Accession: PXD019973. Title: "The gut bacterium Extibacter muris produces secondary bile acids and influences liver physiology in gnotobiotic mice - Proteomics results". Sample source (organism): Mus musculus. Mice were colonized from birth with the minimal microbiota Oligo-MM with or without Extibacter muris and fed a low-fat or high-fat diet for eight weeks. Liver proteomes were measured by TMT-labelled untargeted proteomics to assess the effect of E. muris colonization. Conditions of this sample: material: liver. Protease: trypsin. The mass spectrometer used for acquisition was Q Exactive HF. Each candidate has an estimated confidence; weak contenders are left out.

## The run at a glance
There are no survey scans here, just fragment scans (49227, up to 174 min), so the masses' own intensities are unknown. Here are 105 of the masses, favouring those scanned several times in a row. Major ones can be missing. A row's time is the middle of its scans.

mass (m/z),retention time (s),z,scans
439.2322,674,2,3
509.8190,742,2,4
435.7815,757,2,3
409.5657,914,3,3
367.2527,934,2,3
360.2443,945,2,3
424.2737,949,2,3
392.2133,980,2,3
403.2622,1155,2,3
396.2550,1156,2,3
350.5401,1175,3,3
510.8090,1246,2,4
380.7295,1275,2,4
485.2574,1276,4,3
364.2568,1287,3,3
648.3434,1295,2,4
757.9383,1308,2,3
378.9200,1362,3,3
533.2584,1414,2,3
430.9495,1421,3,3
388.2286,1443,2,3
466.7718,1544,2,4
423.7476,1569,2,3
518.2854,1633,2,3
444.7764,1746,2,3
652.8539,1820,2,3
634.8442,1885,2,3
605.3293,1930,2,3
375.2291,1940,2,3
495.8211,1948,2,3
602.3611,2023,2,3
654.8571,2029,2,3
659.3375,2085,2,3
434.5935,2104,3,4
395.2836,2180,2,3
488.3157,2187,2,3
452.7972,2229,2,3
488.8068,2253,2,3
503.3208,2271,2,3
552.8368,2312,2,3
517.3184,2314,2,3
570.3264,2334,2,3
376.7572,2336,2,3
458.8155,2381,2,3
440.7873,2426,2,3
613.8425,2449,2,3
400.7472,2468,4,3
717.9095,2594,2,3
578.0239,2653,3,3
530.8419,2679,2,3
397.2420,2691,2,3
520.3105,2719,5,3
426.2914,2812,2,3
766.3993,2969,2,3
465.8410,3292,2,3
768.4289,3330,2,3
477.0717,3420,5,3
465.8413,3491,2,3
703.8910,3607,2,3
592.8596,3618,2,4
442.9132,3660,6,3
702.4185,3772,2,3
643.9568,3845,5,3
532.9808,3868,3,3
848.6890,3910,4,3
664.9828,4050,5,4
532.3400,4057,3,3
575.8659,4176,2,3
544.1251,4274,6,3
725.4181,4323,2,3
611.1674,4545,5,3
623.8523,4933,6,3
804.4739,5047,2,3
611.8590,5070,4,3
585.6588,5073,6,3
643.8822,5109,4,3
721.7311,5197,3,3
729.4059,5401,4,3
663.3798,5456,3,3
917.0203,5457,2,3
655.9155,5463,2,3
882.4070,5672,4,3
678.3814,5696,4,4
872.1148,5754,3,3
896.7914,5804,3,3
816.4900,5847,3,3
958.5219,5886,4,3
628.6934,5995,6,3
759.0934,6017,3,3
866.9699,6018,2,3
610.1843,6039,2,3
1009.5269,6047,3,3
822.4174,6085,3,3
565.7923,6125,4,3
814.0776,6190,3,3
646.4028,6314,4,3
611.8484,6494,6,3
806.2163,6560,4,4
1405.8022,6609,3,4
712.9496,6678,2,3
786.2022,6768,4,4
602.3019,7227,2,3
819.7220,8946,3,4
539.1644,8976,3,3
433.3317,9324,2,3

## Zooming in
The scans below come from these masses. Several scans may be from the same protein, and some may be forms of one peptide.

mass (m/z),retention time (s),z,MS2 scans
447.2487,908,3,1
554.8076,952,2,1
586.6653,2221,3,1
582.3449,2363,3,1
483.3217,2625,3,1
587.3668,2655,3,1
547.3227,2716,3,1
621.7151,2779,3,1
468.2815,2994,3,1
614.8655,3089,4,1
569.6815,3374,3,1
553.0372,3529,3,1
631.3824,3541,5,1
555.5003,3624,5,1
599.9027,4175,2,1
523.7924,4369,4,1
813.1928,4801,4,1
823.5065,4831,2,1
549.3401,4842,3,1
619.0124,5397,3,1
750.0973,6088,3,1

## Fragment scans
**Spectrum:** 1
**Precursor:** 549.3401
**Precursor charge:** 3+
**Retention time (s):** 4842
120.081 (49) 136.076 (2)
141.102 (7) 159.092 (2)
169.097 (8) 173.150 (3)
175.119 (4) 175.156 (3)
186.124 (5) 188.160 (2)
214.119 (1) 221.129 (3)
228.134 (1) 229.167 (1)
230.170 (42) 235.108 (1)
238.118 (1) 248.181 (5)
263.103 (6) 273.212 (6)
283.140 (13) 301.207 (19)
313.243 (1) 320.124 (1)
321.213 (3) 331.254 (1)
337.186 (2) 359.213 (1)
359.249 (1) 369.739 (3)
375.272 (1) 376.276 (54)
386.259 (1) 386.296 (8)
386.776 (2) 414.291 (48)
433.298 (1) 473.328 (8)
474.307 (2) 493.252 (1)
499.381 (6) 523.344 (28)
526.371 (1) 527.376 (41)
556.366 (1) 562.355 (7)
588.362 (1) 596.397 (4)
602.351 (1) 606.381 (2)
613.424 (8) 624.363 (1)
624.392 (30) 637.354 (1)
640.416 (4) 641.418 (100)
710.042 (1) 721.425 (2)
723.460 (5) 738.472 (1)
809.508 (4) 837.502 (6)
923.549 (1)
Fragment ions: y1 +K(+229.16) = 376.276 | y2 +F = 523.344 | y3 +T = 624.392 | y4 +V = 723.460 | y5 +N = 837.502 | b1 +(+229.16)-A = 301.207 | b2 +L = 414.291 | b3 +I = 527.376 | b4 +N = 641.418 | b5 +P = 738.472 | b6 +A = 809.508 | b7 +N = 923.549 | y1-NH3 = 359.249 | y3-H2O = 606.381 | a1 = 273.212 | a2 = 386.296 | a3 = 499.381 | a4 = 613.424 | int PA-CO = 141.102 | int PA = 169.097 | int NV-CO = 186.124 | int NV = 214.119 | int IN = 228.134 | int NPA = 283.140 | Imm-F = 120.081 | cleaved tag = 230.170
Plausible peptides:
1) (+229.16)-ALINPANVTFK(+229.16) (prob. 99%)
From: Acyl-protein thioesterase 1 (Lypla1, P97823)

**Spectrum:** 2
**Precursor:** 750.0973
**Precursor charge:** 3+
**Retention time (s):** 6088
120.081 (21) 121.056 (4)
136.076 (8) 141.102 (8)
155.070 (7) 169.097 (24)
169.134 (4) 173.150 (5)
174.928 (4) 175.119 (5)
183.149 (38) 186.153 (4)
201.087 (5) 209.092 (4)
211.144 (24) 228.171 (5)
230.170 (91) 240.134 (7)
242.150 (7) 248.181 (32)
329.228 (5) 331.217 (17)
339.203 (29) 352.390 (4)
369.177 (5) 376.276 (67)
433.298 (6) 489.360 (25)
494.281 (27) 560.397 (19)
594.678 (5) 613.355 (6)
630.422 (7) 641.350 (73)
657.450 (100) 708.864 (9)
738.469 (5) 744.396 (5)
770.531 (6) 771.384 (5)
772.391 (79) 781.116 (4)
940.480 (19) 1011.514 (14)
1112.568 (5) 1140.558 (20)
Fragment ions: y1 +K(+229.16) = 376.276 | y2 +I = 489.360 | y3 +A = 560.397 | y4 +P = 657.450 | y4^2+ = 329.228 | y5 +L = 770.531 | b1 +(+229.16)-T = 331.217 | b2 +Y = 494.281 | b3 +F = 641.350 | b4 +M = 772.391 | b6 +PA = 940.480 | b7 +A = 1011.514 | b8 +E = 1140.558 | a3 = 613.355 | a4 = 744.396 | a8 = 1112.568 | int PA-CO = 141.102 | int PA = 169.097 | int PL-CO = 183.149 | int AE = 201.087 | int PL = 211.144 | int PAA = 240.134 | int LQ = 242.150 | int PLQ = 339.203 | int PAAE = 369.177 | Imm-F = 120.081 | Imm-Y = 136.076 | cleaved tag = 230.170
Plausible peptides:
1) (+229.16)-TYFMPAAEPLQLPAIK(+229.16) (prob. 99%)
From: Vitamin D-binding protein (Gc, P21614)

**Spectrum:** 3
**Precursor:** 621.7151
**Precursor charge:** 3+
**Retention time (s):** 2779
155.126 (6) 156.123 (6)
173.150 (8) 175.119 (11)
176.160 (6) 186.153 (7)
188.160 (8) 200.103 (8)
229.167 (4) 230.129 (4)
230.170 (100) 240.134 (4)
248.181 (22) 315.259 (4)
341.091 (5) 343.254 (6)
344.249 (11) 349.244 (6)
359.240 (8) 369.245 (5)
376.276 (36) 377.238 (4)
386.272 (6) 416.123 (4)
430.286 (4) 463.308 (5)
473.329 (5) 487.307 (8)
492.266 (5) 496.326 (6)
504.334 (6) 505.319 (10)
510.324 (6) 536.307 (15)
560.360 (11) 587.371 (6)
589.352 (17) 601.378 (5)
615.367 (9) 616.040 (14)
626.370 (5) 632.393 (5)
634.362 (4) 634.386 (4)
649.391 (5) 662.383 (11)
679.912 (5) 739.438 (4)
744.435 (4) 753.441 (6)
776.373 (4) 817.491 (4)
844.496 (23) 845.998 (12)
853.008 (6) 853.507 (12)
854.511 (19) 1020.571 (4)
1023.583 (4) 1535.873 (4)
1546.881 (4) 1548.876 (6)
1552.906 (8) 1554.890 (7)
Fragment ions: y1 +K(+229.16) = 376.276 | y2 +E = 505.319 | y3 +E = 634.362 | y5 +PL = 844.496 | y6^2+ +K(+229.16) = 601.378 | y8^2+ +FE = 739.438 | b1 +(+229.16)-R = 386.272 | b3 +FE = 662.383 | b4^2+ +K(+229.16) = 510.324 | b7^2+ +PLE = 679.912 | b8^2+ +E = 744.435 | y2-H2O = 487.307 | a3 = 634.386 | prec-NH3^3+ = 616.040 | cleaved tag = 230.170
Plausible peptides:
1) (+229.16)-RFEK(+229.16)PLEEK(+229.16) (prob. 99%)
From: SERPINE1 mRNA-binding protein 1 (Serbp1, Q9CY58)

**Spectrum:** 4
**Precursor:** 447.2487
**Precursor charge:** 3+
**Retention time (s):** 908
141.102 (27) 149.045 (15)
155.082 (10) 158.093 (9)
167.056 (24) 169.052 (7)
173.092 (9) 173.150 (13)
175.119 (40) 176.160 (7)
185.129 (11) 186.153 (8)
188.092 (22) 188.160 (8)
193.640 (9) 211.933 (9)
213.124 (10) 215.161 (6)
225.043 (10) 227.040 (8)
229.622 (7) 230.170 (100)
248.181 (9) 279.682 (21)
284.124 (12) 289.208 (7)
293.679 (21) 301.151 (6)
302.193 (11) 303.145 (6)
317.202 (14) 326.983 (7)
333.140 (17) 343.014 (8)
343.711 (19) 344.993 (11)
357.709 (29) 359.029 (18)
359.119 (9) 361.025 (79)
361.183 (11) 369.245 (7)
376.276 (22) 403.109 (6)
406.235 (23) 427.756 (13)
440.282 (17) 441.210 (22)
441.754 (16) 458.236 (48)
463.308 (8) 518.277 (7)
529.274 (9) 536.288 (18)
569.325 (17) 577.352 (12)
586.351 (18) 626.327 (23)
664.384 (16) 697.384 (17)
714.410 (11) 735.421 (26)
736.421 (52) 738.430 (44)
Fragment ions: y1 +R = 175.119 | y3 +GE = 361.183 | y4 +P = 458.236 | y4^2+ = 229.622 | y5 +A = 529.274 | y6 +P = 626.327 | b1^2+ +(+229.16)-R = 193.640 | b3 +AE = 586.351 | b3^2+ = 293.679 | b4 +Q = 714.410 | b4^2+ = 357.709 | b5^2+ +P = 406.235 | b6^2+ +A = 441.754 | y1-NH3 = 158.093 | y4-NH3 = 441.210 | b2-NH3 = 440.282 | b3-NH3 = 569.325 | b4-NH3 = 697.384 | int PGE = 284.124 | cleaved tag = 230.170
Plausible peptides:
1) (+229.16)-RAEQPAPGER (prob. 99%)
From: La ribonucleoprotein 1B (Larp1b, F6U5V1)

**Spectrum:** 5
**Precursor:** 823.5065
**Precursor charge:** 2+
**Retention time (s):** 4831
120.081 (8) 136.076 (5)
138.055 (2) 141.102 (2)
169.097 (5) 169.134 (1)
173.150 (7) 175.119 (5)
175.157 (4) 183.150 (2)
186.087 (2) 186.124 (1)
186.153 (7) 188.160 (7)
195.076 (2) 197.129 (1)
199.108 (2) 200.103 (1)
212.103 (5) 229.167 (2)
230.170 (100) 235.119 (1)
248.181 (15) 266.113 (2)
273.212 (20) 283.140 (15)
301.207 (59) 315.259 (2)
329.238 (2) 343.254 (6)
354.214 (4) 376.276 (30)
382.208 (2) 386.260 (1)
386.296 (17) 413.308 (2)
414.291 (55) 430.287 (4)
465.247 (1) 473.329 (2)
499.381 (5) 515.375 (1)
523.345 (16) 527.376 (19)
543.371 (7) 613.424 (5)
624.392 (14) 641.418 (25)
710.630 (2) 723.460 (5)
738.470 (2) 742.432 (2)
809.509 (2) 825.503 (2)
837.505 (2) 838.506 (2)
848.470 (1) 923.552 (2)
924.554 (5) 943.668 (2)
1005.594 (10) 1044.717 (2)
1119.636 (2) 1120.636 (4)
Same neutral mass as scan 1, in a different charge state and at about the same time. The peaks in common include scan 1's b5, b6, b7, y1, y2, y3, y4 and y5.
Fragment ions: y1 +K(+229.16) = 376.276 | y2 +F = 523.345 | y3 +T = 624.392 | y4 +V = 723.460 | y5 +N = 837.505 | y7 +PA = 1005.594 | y8 +N = 1119.636 | b1 +(+229.16)-A = 301.207 | b2 +L = 414.291 | b3 +I = 527.376 | b4 +N = 641.418 | b5 +P = 738.470 | b6 +A = 809.509 | b7 +N = 923.552 | a1 = 273.212 | a2 = 386.296 | a3 = 499.381 | a4 = 613.424 | int PA-CO = 141.102 | int PA = 169.097 | int AN = 186.087 | int NP = 212.103 | int NPA = 283.140 | int PANV = 382.208 | Imm-F = 120.081 | cleaved tag = 230.170
Plausible peptides:
1) (+229.16)-ALINPANVTFK(+229.16) (prob. 99%)
From: Acyl-protein thioesterase 1 (Lypla1, P97823)

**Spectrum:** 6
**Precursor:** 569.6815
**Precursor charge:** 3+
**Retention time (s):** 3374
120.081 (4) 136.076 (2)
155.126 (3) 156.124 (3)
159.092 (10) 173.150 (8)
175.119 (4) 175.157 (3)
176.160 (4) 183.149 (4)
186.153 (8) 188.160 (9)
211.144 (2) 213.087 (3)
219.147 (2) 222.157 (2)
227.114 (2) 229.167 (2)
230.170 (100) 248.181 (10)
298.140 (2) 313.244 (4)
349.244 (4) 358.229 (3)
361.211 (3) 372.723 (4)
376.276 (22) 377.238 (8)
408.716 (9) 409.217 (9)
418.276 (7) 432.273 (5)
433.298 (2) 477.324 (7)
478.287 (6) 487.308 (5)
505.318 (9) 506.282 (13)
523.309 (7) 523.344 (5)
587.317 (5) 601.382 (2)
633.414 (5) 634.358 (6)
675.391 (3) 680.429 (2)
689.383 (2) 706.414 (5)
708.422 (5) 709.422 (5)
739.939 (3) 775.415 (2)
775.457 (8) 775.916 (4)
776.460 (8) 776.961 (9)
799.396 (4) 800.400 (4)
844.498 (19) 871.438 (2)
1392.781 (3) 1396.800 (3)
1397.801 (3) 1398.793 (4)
Against scan 3, this peptide measures about 156.10 Da lighter. Shared peaks include that scan's y1, y2, y3, y5 and y6^2+. Moved by the same mass, divided by the ion's charge: that scan's b3 to 506.282 (b2 here), b4^2+ to 432.273 (b3^2+ here).
Fragment ions: y1 +K(+229.16) = 376.276 | y2 +E = 505.318 | y3 +E = 634.358 | y5 +PL = 844.498 | y6^2+ +K(+229.16) = 601.382 | b1 +(+229.16)-F = 377.238 | b2 +E = 506.282 | b3^2+ +K(+229.16) = 432.273 | y2-H2O = 487.308 | a1 = 349.244 | a2 = 478.287 | Imm-F = 120.081 | cleaved tag = 230.170
Plausible peptides:
1) (+229.16)-FEK(+229.16)PLEEK(+229.16) (prob. 99%)
From: SERPINE1 mRNA-binding protein 1 (Serbp1, Q9CY58)

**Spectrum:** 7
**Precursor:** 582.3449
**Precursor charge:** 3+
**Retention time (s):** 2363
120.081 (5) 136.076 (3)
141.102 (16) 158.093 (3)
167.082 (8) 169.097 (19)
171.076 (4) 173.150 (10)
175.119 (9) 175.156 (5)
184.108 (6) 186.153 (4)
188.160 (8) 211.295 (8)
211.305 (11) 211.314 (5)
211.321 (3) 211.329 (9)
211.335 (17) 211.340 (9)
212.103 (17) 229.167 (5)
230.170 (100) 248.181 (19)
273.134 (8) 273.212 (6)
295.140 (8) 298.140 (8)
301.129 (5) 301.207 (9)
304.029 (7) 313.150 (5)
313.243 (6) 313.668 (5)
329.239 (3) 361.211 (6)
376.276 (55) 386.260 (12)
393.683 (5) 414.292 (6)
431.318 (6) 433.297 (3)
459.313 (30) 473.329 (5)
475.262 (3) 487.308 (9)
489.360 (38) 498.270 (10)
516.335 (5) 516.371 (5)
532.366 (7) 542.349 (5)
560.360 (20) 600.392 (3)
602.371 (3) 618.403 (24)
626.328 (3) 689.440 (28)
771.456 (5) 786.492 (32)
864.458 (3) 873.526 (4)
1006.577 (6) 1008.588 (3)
Fragment ions: y1 +K(+229.16) = 376.276 | y2 +L = 489.360 | y3 +E = 618.403 | y4 +A = 689.440 | y5 +P = 786.492 | y6 +S = 873.526 | b2 +TK(+229.16) = 459.313 | b3 +T = 560.360 | b5 +PN = 771.456 | y3-H2O = 600.392 | b3-H2O = 542.349 | a2 = 431.318 | a3 = 532.366 | int TPN-H2O = 295.140 | int PAE = 298.140 | int TPN = 313.150 | cleaved tag = 230.170
Plausible peptides:
1) TK(+229.16)TPNTSPAELK(+229.16) (prob. 99%)
From: Vitamin D-binding protein (Gc, P21614)

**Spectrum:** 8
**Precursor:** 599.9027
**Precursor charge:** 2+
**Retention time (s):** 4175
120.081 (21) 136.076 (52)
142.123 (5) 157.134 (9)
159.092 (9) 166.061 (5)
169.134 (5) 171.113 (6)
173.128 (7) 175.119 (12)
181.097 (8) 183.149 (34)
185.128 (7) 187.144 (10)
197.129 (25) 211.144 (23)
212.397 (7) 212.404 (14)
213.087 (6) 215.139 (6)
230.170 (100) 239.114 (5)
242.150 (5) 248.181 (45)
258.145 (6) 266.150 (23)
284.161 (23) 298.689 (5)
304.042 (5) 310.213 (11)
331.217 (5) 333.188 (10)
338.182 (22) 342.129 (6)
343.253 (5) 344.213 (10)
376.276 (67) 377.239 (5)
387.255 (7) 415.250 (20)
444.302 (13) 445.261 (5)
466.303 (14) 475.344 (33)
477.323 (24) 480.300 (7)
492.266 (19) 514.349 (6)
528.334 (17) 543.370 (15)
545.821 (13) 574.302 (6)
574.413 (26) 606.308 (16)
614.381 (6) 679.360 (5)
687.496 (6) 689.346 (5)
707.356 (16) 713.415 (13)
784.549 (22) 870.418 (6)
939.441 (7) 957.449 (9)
Fragment ions: y1 +K(+229.16) = 376.276 | y2 +V = 475.344 | y3 +V = 574.413 | y4 +I = 687.496 | y5 +P = 784.549 | b2 +LT = 215.139 | b2-H2O = 197.129 | b3-H2O = 284.161 | a2 = 187.144 | int PIV = 310.213 | cleaved tag = 230.170
Plausible peptides:
1) LTSLPIVVK(+229.16) (prob. 99%)
From: 2-Hydroxyacid oxidase 1 (Hao1, Q9WU19)

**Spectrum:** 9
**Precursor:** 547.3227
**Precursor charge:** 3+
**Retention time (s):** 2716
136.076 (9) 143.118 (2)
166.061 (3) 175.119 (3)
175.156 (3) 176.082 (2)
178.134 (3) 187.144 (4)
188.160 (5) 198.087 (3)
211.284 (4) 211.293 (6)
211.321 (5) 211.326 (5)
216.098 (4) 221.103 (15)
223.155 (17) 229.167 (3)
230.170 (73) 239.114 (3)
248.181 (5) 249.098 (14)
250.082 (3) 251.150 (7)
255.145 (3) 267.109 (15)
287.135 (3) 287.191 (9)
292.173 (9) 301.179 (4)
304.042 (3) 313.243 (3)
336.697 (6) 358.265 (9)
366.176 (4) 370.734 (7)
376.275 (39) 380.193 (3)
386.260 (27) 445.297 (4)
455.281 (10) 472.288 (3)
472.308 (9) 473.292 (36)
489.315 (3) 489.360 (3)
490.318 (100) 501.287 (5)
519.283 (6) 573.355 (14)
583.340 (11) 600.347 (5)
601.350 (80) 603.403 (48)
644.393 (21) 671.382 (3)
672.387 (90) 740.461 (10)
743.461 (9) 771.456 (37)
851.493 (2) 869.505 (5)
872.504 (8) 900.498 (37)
Fragment ions: y1 +K(+229.16) = 376.275 | y2 +N = 490.318 | y3 +I = 603.403 | y4 +H = 740.461 | y4^2+ = 370.734 | y5 +E = 869.505 | b1 +(+229.16)-G = 287.191 | b2 +V = 386.260 | b3 +S = 473.292 | b4 +Q = 601.350 | b5 +A = 672.387 | b6 +V = 771.456 | b7 +E = 900.498 | b8^2+ +H = 519.283 | y2-H2O = 472.308 | y5-H2O = 851.493 | b3-H2O = 455.281 | b4-H2O = 583.340 | a2 = 358.265 | a3 = 445.297 | a4 = 573.355 | a5 = 644.393 | a6 = 743.461 | a7 = 872.504 | int SQ-H2O = 198.087 | int SQ = 216.098 | int HI-CO = 223.155 | int EH-CO = 239.114 | int EH-H2O = 249.098 | int HI = 251.150 | int EH = 267.109 | int SQA = 287.135 | int VEH = 366.176 | int EHI = 380.193 | cleaved tag = 230.170
Plausible peptides:
1) (+229.16)-GVSQAVEHINK(+229.16) (prob. 99%)
From: Alpha-enolase (Eno1, P17182)

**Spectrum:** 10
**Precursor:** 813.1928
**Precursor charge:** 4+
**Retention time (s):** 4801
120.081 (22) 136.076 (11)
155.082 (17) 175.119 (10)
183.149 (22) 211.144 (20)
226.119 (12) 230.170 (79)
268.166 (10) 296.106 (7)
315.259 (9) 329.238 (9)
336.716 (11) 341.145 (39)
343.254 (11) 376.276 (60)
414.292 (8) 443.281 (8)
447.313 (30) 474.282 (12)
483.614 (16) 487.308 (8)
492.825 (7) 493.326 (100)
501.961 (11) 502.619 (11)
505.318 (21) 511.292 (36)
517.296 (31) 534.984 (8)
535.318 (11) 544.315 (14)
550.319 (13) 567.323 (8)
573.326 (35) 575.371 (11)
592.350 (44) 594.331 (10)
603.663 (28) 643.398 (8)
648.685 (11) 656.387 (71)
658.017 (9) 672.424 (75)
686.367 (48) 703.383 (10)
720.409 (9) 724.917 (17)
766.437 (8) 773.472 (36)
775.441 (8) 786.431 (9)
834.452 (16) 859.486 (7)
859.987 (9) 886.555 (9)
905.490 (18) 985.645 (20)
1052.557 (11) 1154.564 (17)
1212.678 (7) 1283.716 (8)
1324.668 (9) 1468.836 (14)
Fragment ions: y1 +K(+229.16) = 376.276 | y2 +E = 505.318 | y3 +S = 592.350 | y4 +Q = 720.409 | y5 +N = 834.452 | y6 +A = 905.490 | y7 +F = 1052.557 | b5 = 985.645 | b5^2+ = 493.326 | b8^2+ +PND = 656.387 | b9^2+ +H = 724.917 | b9^3+ = 483.614 | b10^2+ +T = 775.441 | b10^3+ = 517.296 | b11^3+ +V = 550.319 | b12^3+ +C(+57.02) = 603.663 | b13^3+ +Y = 658.017 | y2-H2O = 487.308 | y4-NH3 = 703.383 | b10-H2O^2+ = 766.437 | Imm-F = 120.081 | Imm-Y = 136.076 | cleaved tag = 230.170
Plausible peptides:
1) (+229.16)-AVLK(+229.16)DPNDHTVC(+57.02)YLLFANQSEK(+229.16) (prob. 98%)
From: NADH-cytochrome b5 reductase 3 (Cyb5r3, Q9DCN2)

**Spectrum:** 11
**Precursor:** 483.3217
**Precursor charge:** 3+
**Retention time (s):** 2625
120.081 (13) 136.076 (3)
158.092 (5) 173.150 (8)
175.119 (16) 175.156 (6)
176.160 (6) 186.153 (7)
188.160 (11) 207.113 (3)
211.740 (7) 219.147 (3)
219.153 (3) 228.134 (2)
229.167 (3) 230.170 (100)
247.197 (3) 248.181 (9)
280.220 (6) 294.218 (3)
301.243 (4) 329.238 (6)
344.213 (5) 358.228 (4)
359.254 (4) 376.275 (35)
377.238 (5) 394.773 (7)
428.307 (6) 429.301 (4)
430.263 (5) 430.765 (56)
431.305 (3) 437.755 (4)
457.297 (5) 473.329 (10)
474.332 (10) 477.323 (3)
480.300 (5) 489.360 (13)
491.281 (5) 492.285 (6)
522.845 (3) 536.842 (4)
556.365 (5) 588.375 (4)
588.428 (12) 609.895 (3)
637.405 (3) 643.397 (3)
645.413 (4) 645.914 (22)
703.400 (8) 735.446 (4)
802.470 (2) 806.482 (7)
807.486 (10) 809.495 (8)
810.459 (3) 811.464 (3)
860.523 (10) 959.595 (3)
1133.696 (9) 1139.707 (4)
Fragment ions: y1 +K(+229.16) = 376.275 | y2 +L = 489.360 | y3 +V = 588.428 | b1^2+ +(+229.16)-K(+229.16) = 294.218 | b4 +GTD = 860.523 | b4^2+ = 430.765 | b5 +V = 959.595 | b5^2+ = 480.300 | b6^2+ +L = 536.842 | cleaved tag = 230.170
Plausible peptides:
1) (+229.16)-K(+229.16)GTDVLK(+229.16) (prob. 95%)
From: 2-Hydroxyacid oxidase 1 (Hao1, Q9WU19)

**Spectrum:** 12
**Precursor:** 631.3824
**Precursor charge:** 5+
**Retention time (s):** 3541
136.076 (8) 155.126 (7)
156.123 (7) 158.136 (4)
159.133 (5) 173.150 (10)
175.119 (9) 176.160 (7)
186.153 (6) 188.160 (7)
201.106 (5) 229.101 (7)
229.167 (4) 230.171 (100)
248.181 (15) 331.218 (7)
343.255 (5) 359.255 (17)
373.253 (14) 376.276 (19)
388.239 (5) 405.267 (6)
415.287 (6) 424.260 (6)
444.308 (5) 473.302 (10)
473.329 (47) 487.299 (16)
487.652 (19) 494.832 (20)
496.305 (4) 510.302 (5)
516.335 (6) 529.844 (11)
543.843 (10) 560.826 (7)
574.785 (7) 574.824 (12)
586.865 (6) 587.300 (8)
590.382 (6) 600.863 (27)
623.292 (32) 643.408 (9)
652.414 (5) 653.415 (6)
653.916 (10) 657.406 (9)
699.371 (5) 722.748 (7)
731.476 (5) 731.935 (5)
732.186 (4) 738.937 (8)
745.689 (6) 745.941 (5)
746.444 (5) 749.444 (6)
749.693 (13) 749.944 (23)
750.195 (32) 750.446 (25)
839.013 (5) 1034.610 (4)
Fragment ions: y1 +K(+229.16) = 376.276 | y2 +P = 473.329 | y4^2+ +GK(+229.16) = 444.308 | y5^2+ +T = 494.832 | y7^3+ +K(+229.16)D = 487.652 | y9^2+ +TD = 839.013 | b1 +(+229.16)-T = 331.218 | b2 +G = 388.239 | b3^2+ +K(+229.16) = 373.253 | b5^2+ +PM = 487.299 | b6^2+ +I = 543.843 | b7^2+ +N = 600.863 | b8^2+ +L = 657.406 | b9^2+ +Y = 738.937 | int TGK(+229.16) = 516.335 | Imm-Y = 136.076 | cleaved tag = 230.171
Plausible peptides:
1) (+229.16)-TGK(+229.16)PMINLYTDK(+229.16)DTGK(+229.16)PK(+229.16) (prob. 99%)
From: TAF15 RNA polymerase II, TATA box binding protein (TBP)-associated factor (Taf15, Q8BQ46)

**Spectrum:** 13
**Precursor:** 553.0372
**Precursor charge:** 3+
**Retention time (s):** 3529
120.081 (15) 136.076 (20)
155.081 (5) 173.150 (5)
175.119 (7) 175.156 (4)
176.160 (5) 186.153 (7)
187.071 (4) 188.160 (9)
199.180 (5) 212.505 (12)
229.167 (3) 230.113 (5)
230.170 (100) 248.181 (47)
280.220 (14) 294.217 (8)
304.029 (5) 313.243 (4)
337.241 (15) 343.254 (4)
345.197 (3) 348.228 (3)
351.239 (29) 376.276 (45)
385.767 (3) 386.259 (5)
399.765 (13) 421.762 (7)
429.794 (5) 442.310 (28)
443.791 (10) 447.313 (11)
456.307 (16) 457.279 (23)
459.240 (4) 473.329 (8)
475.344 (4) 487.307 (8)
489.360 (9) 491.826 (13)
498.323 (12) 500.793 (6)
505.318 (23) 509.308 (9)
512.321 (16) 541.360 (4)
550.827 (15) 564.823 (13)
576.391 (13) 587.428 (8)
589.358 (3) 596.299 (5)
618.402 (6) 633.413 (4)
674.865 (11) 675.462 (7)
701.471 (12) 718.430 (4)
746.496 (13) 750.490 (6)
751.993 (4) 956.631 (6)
Fragment ions: y2 +K(+229.16)I = 489.360 | y3 +S = 576.391 | y4 +V = 675.462 | y5 +A = 746.496 | y7 +PL = 956.631 | b1 +(+229.16)-K(+229.16) = 587.428 | b1^2+ = 294.217 | b2 +N = 701.471 | b2^2+ = 351.239 | b3^2+ +P = 399.765 | b4^2+ +L = 456.307 | b5^2+ +A = 491.826 | b6^2+ +V = 541.360 | cleaved tag = 230.170
Plausible peptides:
1) (+229.16)-K(+229.16)NPLAVSK(+229.16)I (prob. 99%)
From: 2-Hydroxyacid oxidase 1 (Hao1, Q9WU19)

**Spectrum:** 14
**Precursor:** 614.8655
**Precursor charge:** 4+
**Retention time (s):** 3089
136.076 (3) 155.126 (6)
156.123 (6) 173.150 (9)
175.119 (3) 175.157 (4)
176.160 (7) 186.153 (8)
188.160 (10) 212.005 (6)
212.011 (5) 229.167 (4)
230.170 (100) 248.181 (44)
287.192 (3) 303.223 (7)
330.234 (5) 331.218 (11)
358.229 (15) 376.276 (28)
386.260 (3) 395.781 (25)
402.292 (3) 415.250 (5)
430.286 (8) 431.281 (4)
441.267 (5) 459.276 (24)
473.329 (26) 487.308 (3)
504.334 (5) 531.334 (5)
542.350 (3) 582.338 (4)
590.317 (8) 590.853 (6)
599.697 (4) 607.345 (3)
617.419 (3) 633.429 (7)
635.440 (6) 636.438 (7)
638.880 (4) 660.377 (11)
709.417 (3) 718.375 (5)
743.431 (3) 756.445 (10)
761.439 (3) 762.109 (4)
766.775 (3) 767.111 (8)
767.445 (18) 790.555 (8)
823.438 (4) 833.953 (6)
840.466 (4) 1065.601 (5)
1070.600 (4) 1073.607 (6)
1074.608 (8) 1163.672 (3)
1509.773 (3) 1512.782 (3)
Fragment ions: y1 +K(+229.16) = 376.276 | y3 +GK(+229.16) = 790.555 | y3^2+ = 395.781 | y6 +EED = 1163.672 | y6^2+ = 582.338 | y7^2+ +I = 638.880 | y9^3+ +YK(+229.16) = 599.697 | y12^3+ +VTE = 709.417 | b1 +(+229.16)-T = 331.218 | b2 +V = 430.286 | b3 +T = 531.334 | b4 +E = 660.377 | b5 +Y = 823.438 | b6^2+ +K(+229.16) = 590.853 | b10^2+ = 833.953 | a1 = 303.223 | a2 = 402.292 | Imm-Y = 136.076 | cleaved tag = 230.170
Plausible peptides:
1) (+229.16)-TVTEYK(+229.16)IEEDGK(+229.16)K(+229.16) (prob. 99%)
From: Eukaryotic translation initiation factor 3 subunit G (Eif3g, Q9Z1D1)

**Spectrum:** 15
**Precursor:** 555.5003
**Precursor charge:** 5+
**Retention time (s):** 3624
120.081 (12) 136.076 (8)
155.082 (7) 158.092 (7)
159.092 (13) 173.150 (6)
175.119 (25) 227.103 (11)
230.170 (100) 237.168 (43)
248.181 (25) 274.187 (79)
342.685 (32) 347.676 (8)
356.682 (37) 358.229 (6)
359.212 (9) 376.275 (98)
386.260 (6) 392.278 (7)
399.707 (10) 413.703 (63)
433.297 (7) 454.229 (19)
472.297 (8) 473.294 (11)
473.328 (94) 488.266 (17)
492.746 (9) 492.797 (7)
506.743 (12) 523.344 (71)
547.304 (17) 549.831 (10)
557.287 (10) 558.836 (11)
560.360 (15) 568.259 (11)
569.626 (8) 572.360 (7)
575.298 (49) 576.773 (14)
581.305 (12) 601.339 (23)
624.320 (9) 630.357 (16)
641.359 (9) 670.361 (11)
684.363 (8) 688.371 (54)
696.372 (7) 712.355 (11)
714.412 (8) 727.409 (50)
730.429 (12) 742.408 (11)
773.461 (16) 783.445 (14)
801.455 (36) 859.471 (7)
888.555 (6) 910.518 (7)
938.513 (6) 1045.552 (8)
Fragment ions: y1 +K(+229.16) = 376.275 | y2 +P = 473.328 | y2^2+ = 237.168 | y3 +S = 560.360 | b4 = 488.266 | b5 +S = 575.298 | b6 +H = 712.355 | b6^2+ = 356.682 | b7^2+ +N = 413.703 | b8^2+ +W = 506.743 | b13^3+ = 581.305 | b14^3+ +E = 624.320 | b5-H2O = 557.287 | b6-H2O^2+ = 347.676 | b10-H2O^2+ = 576.773 | a5 = 547.304 | a6 = 684.363 | int VK(+229.16)D = 572.360 | Imm-W = 159.092 | cleaved tag = 230.170
Plausible peptides:
1) (+229.16)-GGSGSHNWGTVK(+229.16)DELTESPK(+229.16) (prob. 99%)
From: SERPINE1 mRNA-binding protein 1 (Serbp1, Q9CY58)

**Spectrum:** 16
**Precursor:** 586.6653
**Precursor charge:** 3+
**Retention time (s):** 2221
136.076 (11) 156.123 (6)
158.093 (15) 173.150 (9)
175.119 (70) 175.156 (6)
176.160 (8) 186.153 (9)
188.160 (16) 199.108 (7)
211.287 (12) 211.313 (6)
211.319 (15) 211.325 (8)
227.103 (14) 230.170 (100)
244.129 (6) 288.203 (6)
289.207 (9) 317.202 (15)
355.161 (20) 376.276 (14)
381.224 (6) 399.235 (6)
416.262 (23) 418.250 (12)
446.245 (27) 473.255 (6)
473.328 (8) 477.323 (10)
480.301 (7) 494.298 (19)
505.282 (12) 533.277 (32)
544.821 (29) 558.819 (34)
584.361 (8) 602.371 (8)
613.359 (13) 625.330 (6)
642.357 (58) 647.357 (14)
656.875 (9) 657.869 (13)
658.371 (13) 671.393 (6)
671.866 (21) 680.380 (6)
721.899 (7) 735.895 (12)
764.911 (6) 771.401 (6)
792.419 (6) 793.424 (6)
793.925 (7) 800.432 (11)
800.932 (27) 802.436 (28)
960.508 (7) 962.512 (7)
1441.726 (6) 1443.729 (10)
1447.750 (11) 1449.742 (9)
Fragment ions: y1 +R = 175.119 | y2 +L = 288.203 | y3 +Q = 416.262 | y5 +PE = 642.357 | y6 +E = 771.401 | y8^2+ +PK(+229.16) = 613.359 | y9^2+ +S = 656.875 | b1 +(+229.16)-S = 317.202 | b2 +E = 446.245 | b3 +S = 533.277 | b5^2+ +PK(+229.16) = 494.298 | b6^2+ +E = 558.819 | b8^2+ +PE = 671.866 | b9^2+ +Q = 735.895 | y1-NH3 = 158.093 | y3-NH3 = 399.235 | y5-NH3 = 625.330 | a1 = 289.207 | a2 = 418.250 | a3 = 505.282 | int EP-CO = 199.108 | int EP = 227.103 | int PEQ = 355.161 | int PK(+229.16)E = 584.361 | int ESPK(+229.16) = 671.393 | cleaved tag = 230.170
Plausible peptides:
1) (+229.16)-SESPK(+229.16)EPEQLR (prob. 99%)
From: Heterogeneous nuclear ribonucleoprotein A1 (Hnrnpa1, P49312)

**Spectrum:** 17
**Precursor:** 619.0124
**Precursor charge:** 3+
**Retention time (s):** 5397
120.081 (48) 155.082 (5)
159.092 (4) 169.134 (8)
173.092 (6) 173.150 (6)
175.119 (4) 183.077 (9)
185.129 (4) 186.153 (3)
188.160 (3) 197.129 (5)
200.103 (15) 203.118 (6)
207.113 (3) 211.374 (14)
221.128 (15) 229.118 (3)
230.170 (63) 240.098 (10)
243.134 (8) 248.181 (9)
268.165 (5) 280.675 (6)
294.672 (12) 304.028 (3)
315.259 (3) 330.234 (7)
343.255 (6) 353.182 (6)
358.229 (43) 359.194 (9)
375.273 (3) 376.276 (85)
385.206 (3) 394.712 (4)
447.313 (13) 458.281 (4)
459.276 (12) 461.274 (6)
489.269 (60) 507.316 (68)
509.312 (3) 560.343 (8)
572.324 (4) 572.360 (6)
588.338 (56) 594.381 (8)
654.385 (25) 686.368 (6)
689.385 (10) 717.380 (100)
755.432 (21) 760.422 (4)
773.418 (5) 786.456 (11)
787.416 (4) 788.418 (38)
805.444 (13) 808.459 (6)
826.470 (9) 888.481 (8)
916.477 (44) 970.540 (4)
Fragment ions: y1 +K(+229.16) = 376.276 | y2 +M = 507.316 | y3 +F = 654.385 | y4 +T = 755.432 | y5 +A = 826.470 | b1 +(+229.16)-Q = 358.229 | b2 +M = 489.269 | b3 +V = 588.338 | b4 +E = 717.380 | b5 +A = 788.418 | b6 +Q = 916.477 | y5-H2O = 808.459 | a1 = 330.234 | a2 = 461.274 | a3 = 560.343 | a4 = 689.385 | a5 = 760.422 | a6 = 888.481 | int AT-H2O = 155.082 | int AT = 173.092 | int LA = 185.129 | int AQ = 200.103 | int VE = 229.118 | Imm-F = 120.081 | cleaved tag = 230.170
Plausible peptides:
1) (+229.16)-QMVEAQLATFMK(+229.16) (prob. 99%)
From: Protein S100-A9 (S100a9, P31725)
Apparently also in the isolation window: (+229.16)-LDNNTELSFFAK(+229.16) [z=3] - y2 = 447.313 | b2 = 458.281 | b3 = 572.324 | y3 = 594.381 | b4 = 686.368 | b5 = 787.416

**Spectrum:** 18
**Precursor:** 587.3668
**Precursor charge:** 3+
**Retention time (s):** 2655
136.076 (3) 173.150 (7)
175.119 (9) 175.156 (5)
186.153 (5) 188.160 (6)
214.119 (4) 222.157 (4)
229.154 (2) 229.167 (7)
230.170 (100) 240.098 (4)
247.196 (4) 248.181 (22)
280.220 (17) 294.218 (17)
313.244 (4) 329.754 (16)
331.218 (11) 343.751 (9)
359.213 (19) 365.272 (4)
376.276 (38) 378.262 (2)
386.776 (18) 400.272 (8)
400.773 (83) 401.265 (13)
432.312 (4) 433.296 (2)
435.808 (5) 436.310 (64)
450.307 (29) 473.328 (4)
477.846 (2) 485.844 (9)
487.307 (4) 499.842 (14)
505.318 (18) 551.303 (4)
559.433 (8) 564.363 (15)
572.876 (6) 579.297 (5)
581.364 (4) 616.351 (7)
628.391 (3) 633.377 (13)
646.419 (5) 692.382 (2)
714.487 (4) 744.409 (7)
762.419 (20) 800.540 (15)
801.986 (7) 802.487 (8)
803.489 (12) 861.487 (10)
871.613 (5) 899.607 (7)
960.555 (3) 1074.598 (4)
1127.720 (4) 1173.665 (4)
Fragment ions: y1 +K(+229.16) = 376.276 | y2 +E = 505.318 | y3 +Q = 633.377 | y4 +E = 762.419 | y5 +V = 861.487 | y6 +V = 960.555 | y7 +N = 1074.598 | y8 +V = 1173.665 | b1^2+ +(+229.16)-K(+229.16) = 294.218 | b2^2+ +V = 343.751 | b3 +N = 800.540 | b3^2+ = 400.773 | b4 +V = 899.607 | b4^2+ = 450.307 | b5^2+ +V = 499.842 | b6 +E = 1127.720 | b6^2+ = 564.363 | b7^2+ +Q = 628.391 | y2-H2O = 487.307 | y3-NH3 = 616.351 | y4-H2O = 744.409 | a1 = 559.433 | a4 = 871.613 | prec-H2O^3+ = 581.364 | int VN = 214.119 | cleaved tag = 230.170
Plausible peptides:
1) (+229.16)-K(+229.16)VNVVEQEK(+229.16) (prob. 99%)
From: Alpha-enolase (Eno1, P17182)

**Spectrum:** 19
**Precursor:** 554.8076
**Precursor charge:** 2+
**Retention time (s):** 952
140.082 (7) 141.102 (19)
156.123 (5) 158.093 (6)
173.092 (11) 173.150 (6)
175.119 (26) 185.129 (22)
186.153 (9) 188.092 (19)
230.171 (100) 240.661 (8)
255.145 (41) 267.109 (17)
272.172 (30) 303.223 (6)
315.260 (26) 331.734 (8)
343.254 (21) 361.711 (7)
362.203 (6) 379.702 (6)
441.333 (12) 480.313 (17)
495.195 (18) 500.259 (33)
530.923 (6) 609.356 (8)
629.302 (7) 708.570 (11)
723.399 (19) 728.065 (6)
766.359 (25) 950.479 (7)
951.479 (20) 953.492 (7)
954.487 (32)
Fragment ions: y1 +R = 175.119 | y2 +P = 272.172 | y4 +NN = 500.259 | y5 +E = 629.302 | y6 +H = 766.359 | b1 +(+229.16)-L = 343.254 | b2 +H = 480.313 | b3 +E = 609.356 | b4 +N = 723.399 | b4^2+ = 362.203 | y1-NH3 = 158.093 | y2-NH3 = 255.145 | a1 = 315.260 | int HE = 267.109 | int HENN = 495.195 | cleaved tag = 230.171
Plausible peptides:
1) (+229.16)-LHENNPR (prob. 99%)
From: Protein S100-A9 (S100a9, P31725)

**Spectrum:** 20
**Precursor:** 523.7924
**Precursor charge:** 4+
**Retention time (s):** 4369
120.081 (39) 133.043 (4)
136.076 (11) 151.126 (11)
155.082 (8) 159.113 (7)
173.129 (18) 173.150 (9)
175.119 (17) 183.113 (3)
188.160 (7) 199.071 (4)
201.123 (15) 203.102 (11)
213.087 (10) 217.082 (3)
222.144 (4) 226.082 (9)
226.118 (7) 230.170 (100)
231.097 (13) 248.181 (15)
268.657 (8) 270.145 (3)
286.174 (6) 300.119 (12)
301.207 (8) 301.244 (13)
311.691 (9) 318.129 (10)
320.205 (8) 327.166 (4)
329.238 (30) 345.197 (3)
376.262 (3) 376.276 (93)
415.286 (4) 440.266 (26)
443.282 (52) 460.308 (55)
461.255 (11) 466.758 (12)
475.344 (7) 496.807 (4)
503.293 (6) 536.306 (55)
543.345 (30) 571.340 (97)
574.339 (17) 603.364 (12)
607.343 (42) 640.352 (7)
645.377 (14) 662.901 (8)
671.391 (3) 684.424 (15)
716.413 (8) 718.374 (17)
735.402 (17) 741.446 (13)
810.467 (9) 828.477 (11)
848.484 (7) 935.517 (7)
Fragment ions: y1 +K(+229.16) = 376.276 | y2 +C(+57.02) = 536.306 | y2^2+ = 268.657 | y3 +A = 607.343 | y4 +Q = 735.402 | y5 +L = 848.484 | y6 +S = 935.517 | b1 +(+229.16)-V = 329.238 | b2 +N = 443.282 | b3 +Q = 571.340 | b4 +I = 684.424 | b5 +G = 741.446 | b6 +S = 828.477 | y4-NH3 = 718.374 | b6-H2O = 810.467 | a1 = 301.244 | a2 = 415.286 | a3 = 543.345 | int VT-CO = 173.129 | int VT-H2O = 183.113 | int ES-H2O = 199.071 | int VT = 201.123 | int TE-CO = 203.102 | int TE-H2O = 213.087 | int ES = 217.082 | int TE = 231.097 | int TES-H2O = 300.119 | int TES = 318.129 | Imm-C(cam) = 133.043 | cleaved tag = 230.170
Plausible peptides:
1) (+229.16)-VNQIGSVTESLQAC(+57.02)K(+229.16) (prob. 85%)
2) (+229.16)-VNQIGSVTESIQAC(+57.02)K(+229.16) (prob. 10%)
Mass alone cannot separate the I and L versions.
From: Alpha-enolase (Eno1, P17182) (or a close relative)
Apparently also in the isolation window: (+229.16)-SGSLAAESIFK(+229.16) [z=3] - b3 = 461.255 | b4 = 574.339 | b5 = 645.377 | b6 = 716.413

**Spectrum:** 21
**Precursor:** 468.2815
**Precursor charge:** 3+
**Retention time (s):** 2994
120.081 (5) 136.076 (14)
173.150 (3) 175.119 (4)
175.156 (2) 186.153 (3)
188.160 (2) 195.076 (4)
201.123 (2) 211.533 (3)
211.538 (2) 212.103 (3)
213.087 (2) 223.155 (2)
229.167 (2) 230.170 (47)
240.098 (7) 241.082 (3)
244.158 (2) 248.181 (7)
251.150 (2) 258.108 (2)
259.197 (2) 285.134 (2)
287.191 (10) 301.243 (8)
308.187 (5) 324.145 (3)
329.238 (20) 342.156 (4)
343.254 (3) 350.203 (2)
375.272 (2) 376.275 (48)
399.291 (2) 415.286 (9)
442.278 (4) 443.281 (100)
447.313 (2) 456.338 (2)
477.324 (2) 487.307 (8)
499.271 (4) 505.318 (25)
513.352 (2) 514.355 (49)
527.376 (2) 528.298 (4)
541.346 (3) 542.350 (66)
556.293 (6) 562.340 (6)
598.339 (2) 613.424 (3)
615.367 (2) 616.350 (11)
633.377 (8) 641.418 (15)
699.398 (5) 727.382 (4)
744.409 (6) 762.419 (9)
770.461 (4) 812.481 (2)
Compared with scan 18, this peptide measures about 357.26 Da lighter. Shared peaks include scan 18's y1, y2, y3 and y4. Shifted by that mass: that scan's b3 to 443.281 (b2 here), b4 to 542.350 (b3 here), b6 to 770.461 (b5 here).
Fragment ions: y1 +K(+229.16) = 376.275 | y2 +E = 505.318 | y3 +Q = 633.377 | y4 +E = 762.419 | b1 +(+229.16)-V = 329.238 | b2 +N = 443.281 | b3 +V = 542.350 | b4 +V = 641.418 | b5 +E = 770.461 | y2-H2O = 487.307 | y2-H2O^2+ = 244.158 | y3-H2O = 615.367 | y3-NH3 = 616.350 | y3-H2O^2+ = 308.187 | y4-H2O = 744.409 | a1 = 301.243 | a2 = 415.286 | a3 = 514.355 | a4 = 613.424 | int EQ-H2O = 240.098 | int EQ = 258.108 | cleaved tag = 230.170
Plausible peptides:
1) (+229.16)-VNVVEQEK(+229.16) (prob. 99%)
From: Alpha-enolase (Eno1, P17182)

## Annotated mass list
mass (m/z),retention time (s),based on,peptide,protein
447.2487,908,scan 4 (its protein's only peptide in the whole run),(+229.16)-RAEQPAPGER,Larp1b (rests on one peptide)
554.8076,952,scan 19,(+229.16)-LHENNPR,S100a9
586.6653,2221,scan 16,(+229.16)-SESPK(+229.16)EPEQLR,Hnrnpa1
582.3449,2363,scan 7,TK(+229.16)TPNTSPAELK(+229.16),Gc
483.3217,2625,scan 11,(+229.16)-K(+229.16)GTDVLK(+229.16),Hao1
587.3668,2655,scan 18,(+229.16)-K(+229.16)VNVVEQEK(+229.16),Eno1
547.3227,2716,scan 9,(+229.16)-GVSQAVEHINK(+229.16),Eno1
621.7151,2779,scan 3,(+229.16)-RFEK(+229.16)PLEEK(+229.16),Serbp1
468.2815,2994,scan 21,(+229.16)-VNVVEQEK(+229.16),Eno1
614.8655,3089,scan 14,(+229.16)-TVTEYK(+229.16)IEEDGK(+229.16)K(+229.16),Eif3g
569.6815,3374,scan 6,(+229.16)-FEK(+229.16)PLEEK(+229.16),Serbp1
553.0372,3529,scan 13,(+229.16)-K(+229.16)NPLAVSK(+229.16)I,Hao1
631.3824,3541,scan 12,(+229.16)-TGK(+229.16)PMINLYTDK(+229.16)DTGK(+229.16)PK(+229.16),Taf15
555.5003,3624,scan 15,(+229.16)-GGSGSHNWGTVK(+229.16)DELTESPK(+229.16),Serbp1
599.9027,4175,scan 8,LTSLPIVVK(+229.16),Hao1
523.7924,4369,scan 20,(+229.16)-VNQIGSVTESLQAC(+57.02)K(+229.16),Eno1 (or a close relative)
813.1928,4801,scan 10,(+229.16)-AVLK(+229.16)DPNDHTVC(+57.02)YLLFANQSEK(+229.16),Cyb5r3
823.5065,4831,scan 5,(+229.16)-ALINPANVTFK(+229.16),Lypla1
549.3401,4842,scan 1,(+229.16)-ALINPANVTFK(+229.16),Lypla1
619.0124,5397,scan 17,(+229.16)-QMVEAQLATFMK(+229.16),S100a9
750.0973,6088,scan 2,(+229.16)-TYFMPAAEPLQLPAIK(+229.16),Gc

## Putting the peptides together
- Scans 2 and 7: 2 peptides of Vitamin D-binding protein (Gc, P21614). These scans cover residues 312-327 and 428-439 of its 476 residues.
- Scans 3, 6 and 15: 3 peptides of SERPINE1 mRNA-binding protein 1 (Serbp1, Q9CY58). These scans cover residues 137-145 and 217-236 of its 407 residues.
- Scans 8, 11 and 13: 3 peptides of 2-Hydroxyacid oxidase 1 (Hao1, Q9WU19). These scans cover residues 228-236, 296-302 and 362-370 of its 370 residues.
- Scans 9, 18, 20 and 21: 4 peptides of Alpha-enolase (Eno1, P17182). These scans cover residues 61-71, 81-89 and 344-358 of its 434 residues. 1 of the peptides could also come from a close relative.
- Scans 17 and 19: 2 peptides of Protein S100-A9 (S100a9, P31725). These scans cover residues 40-51 and 95-101 of its 113 residues.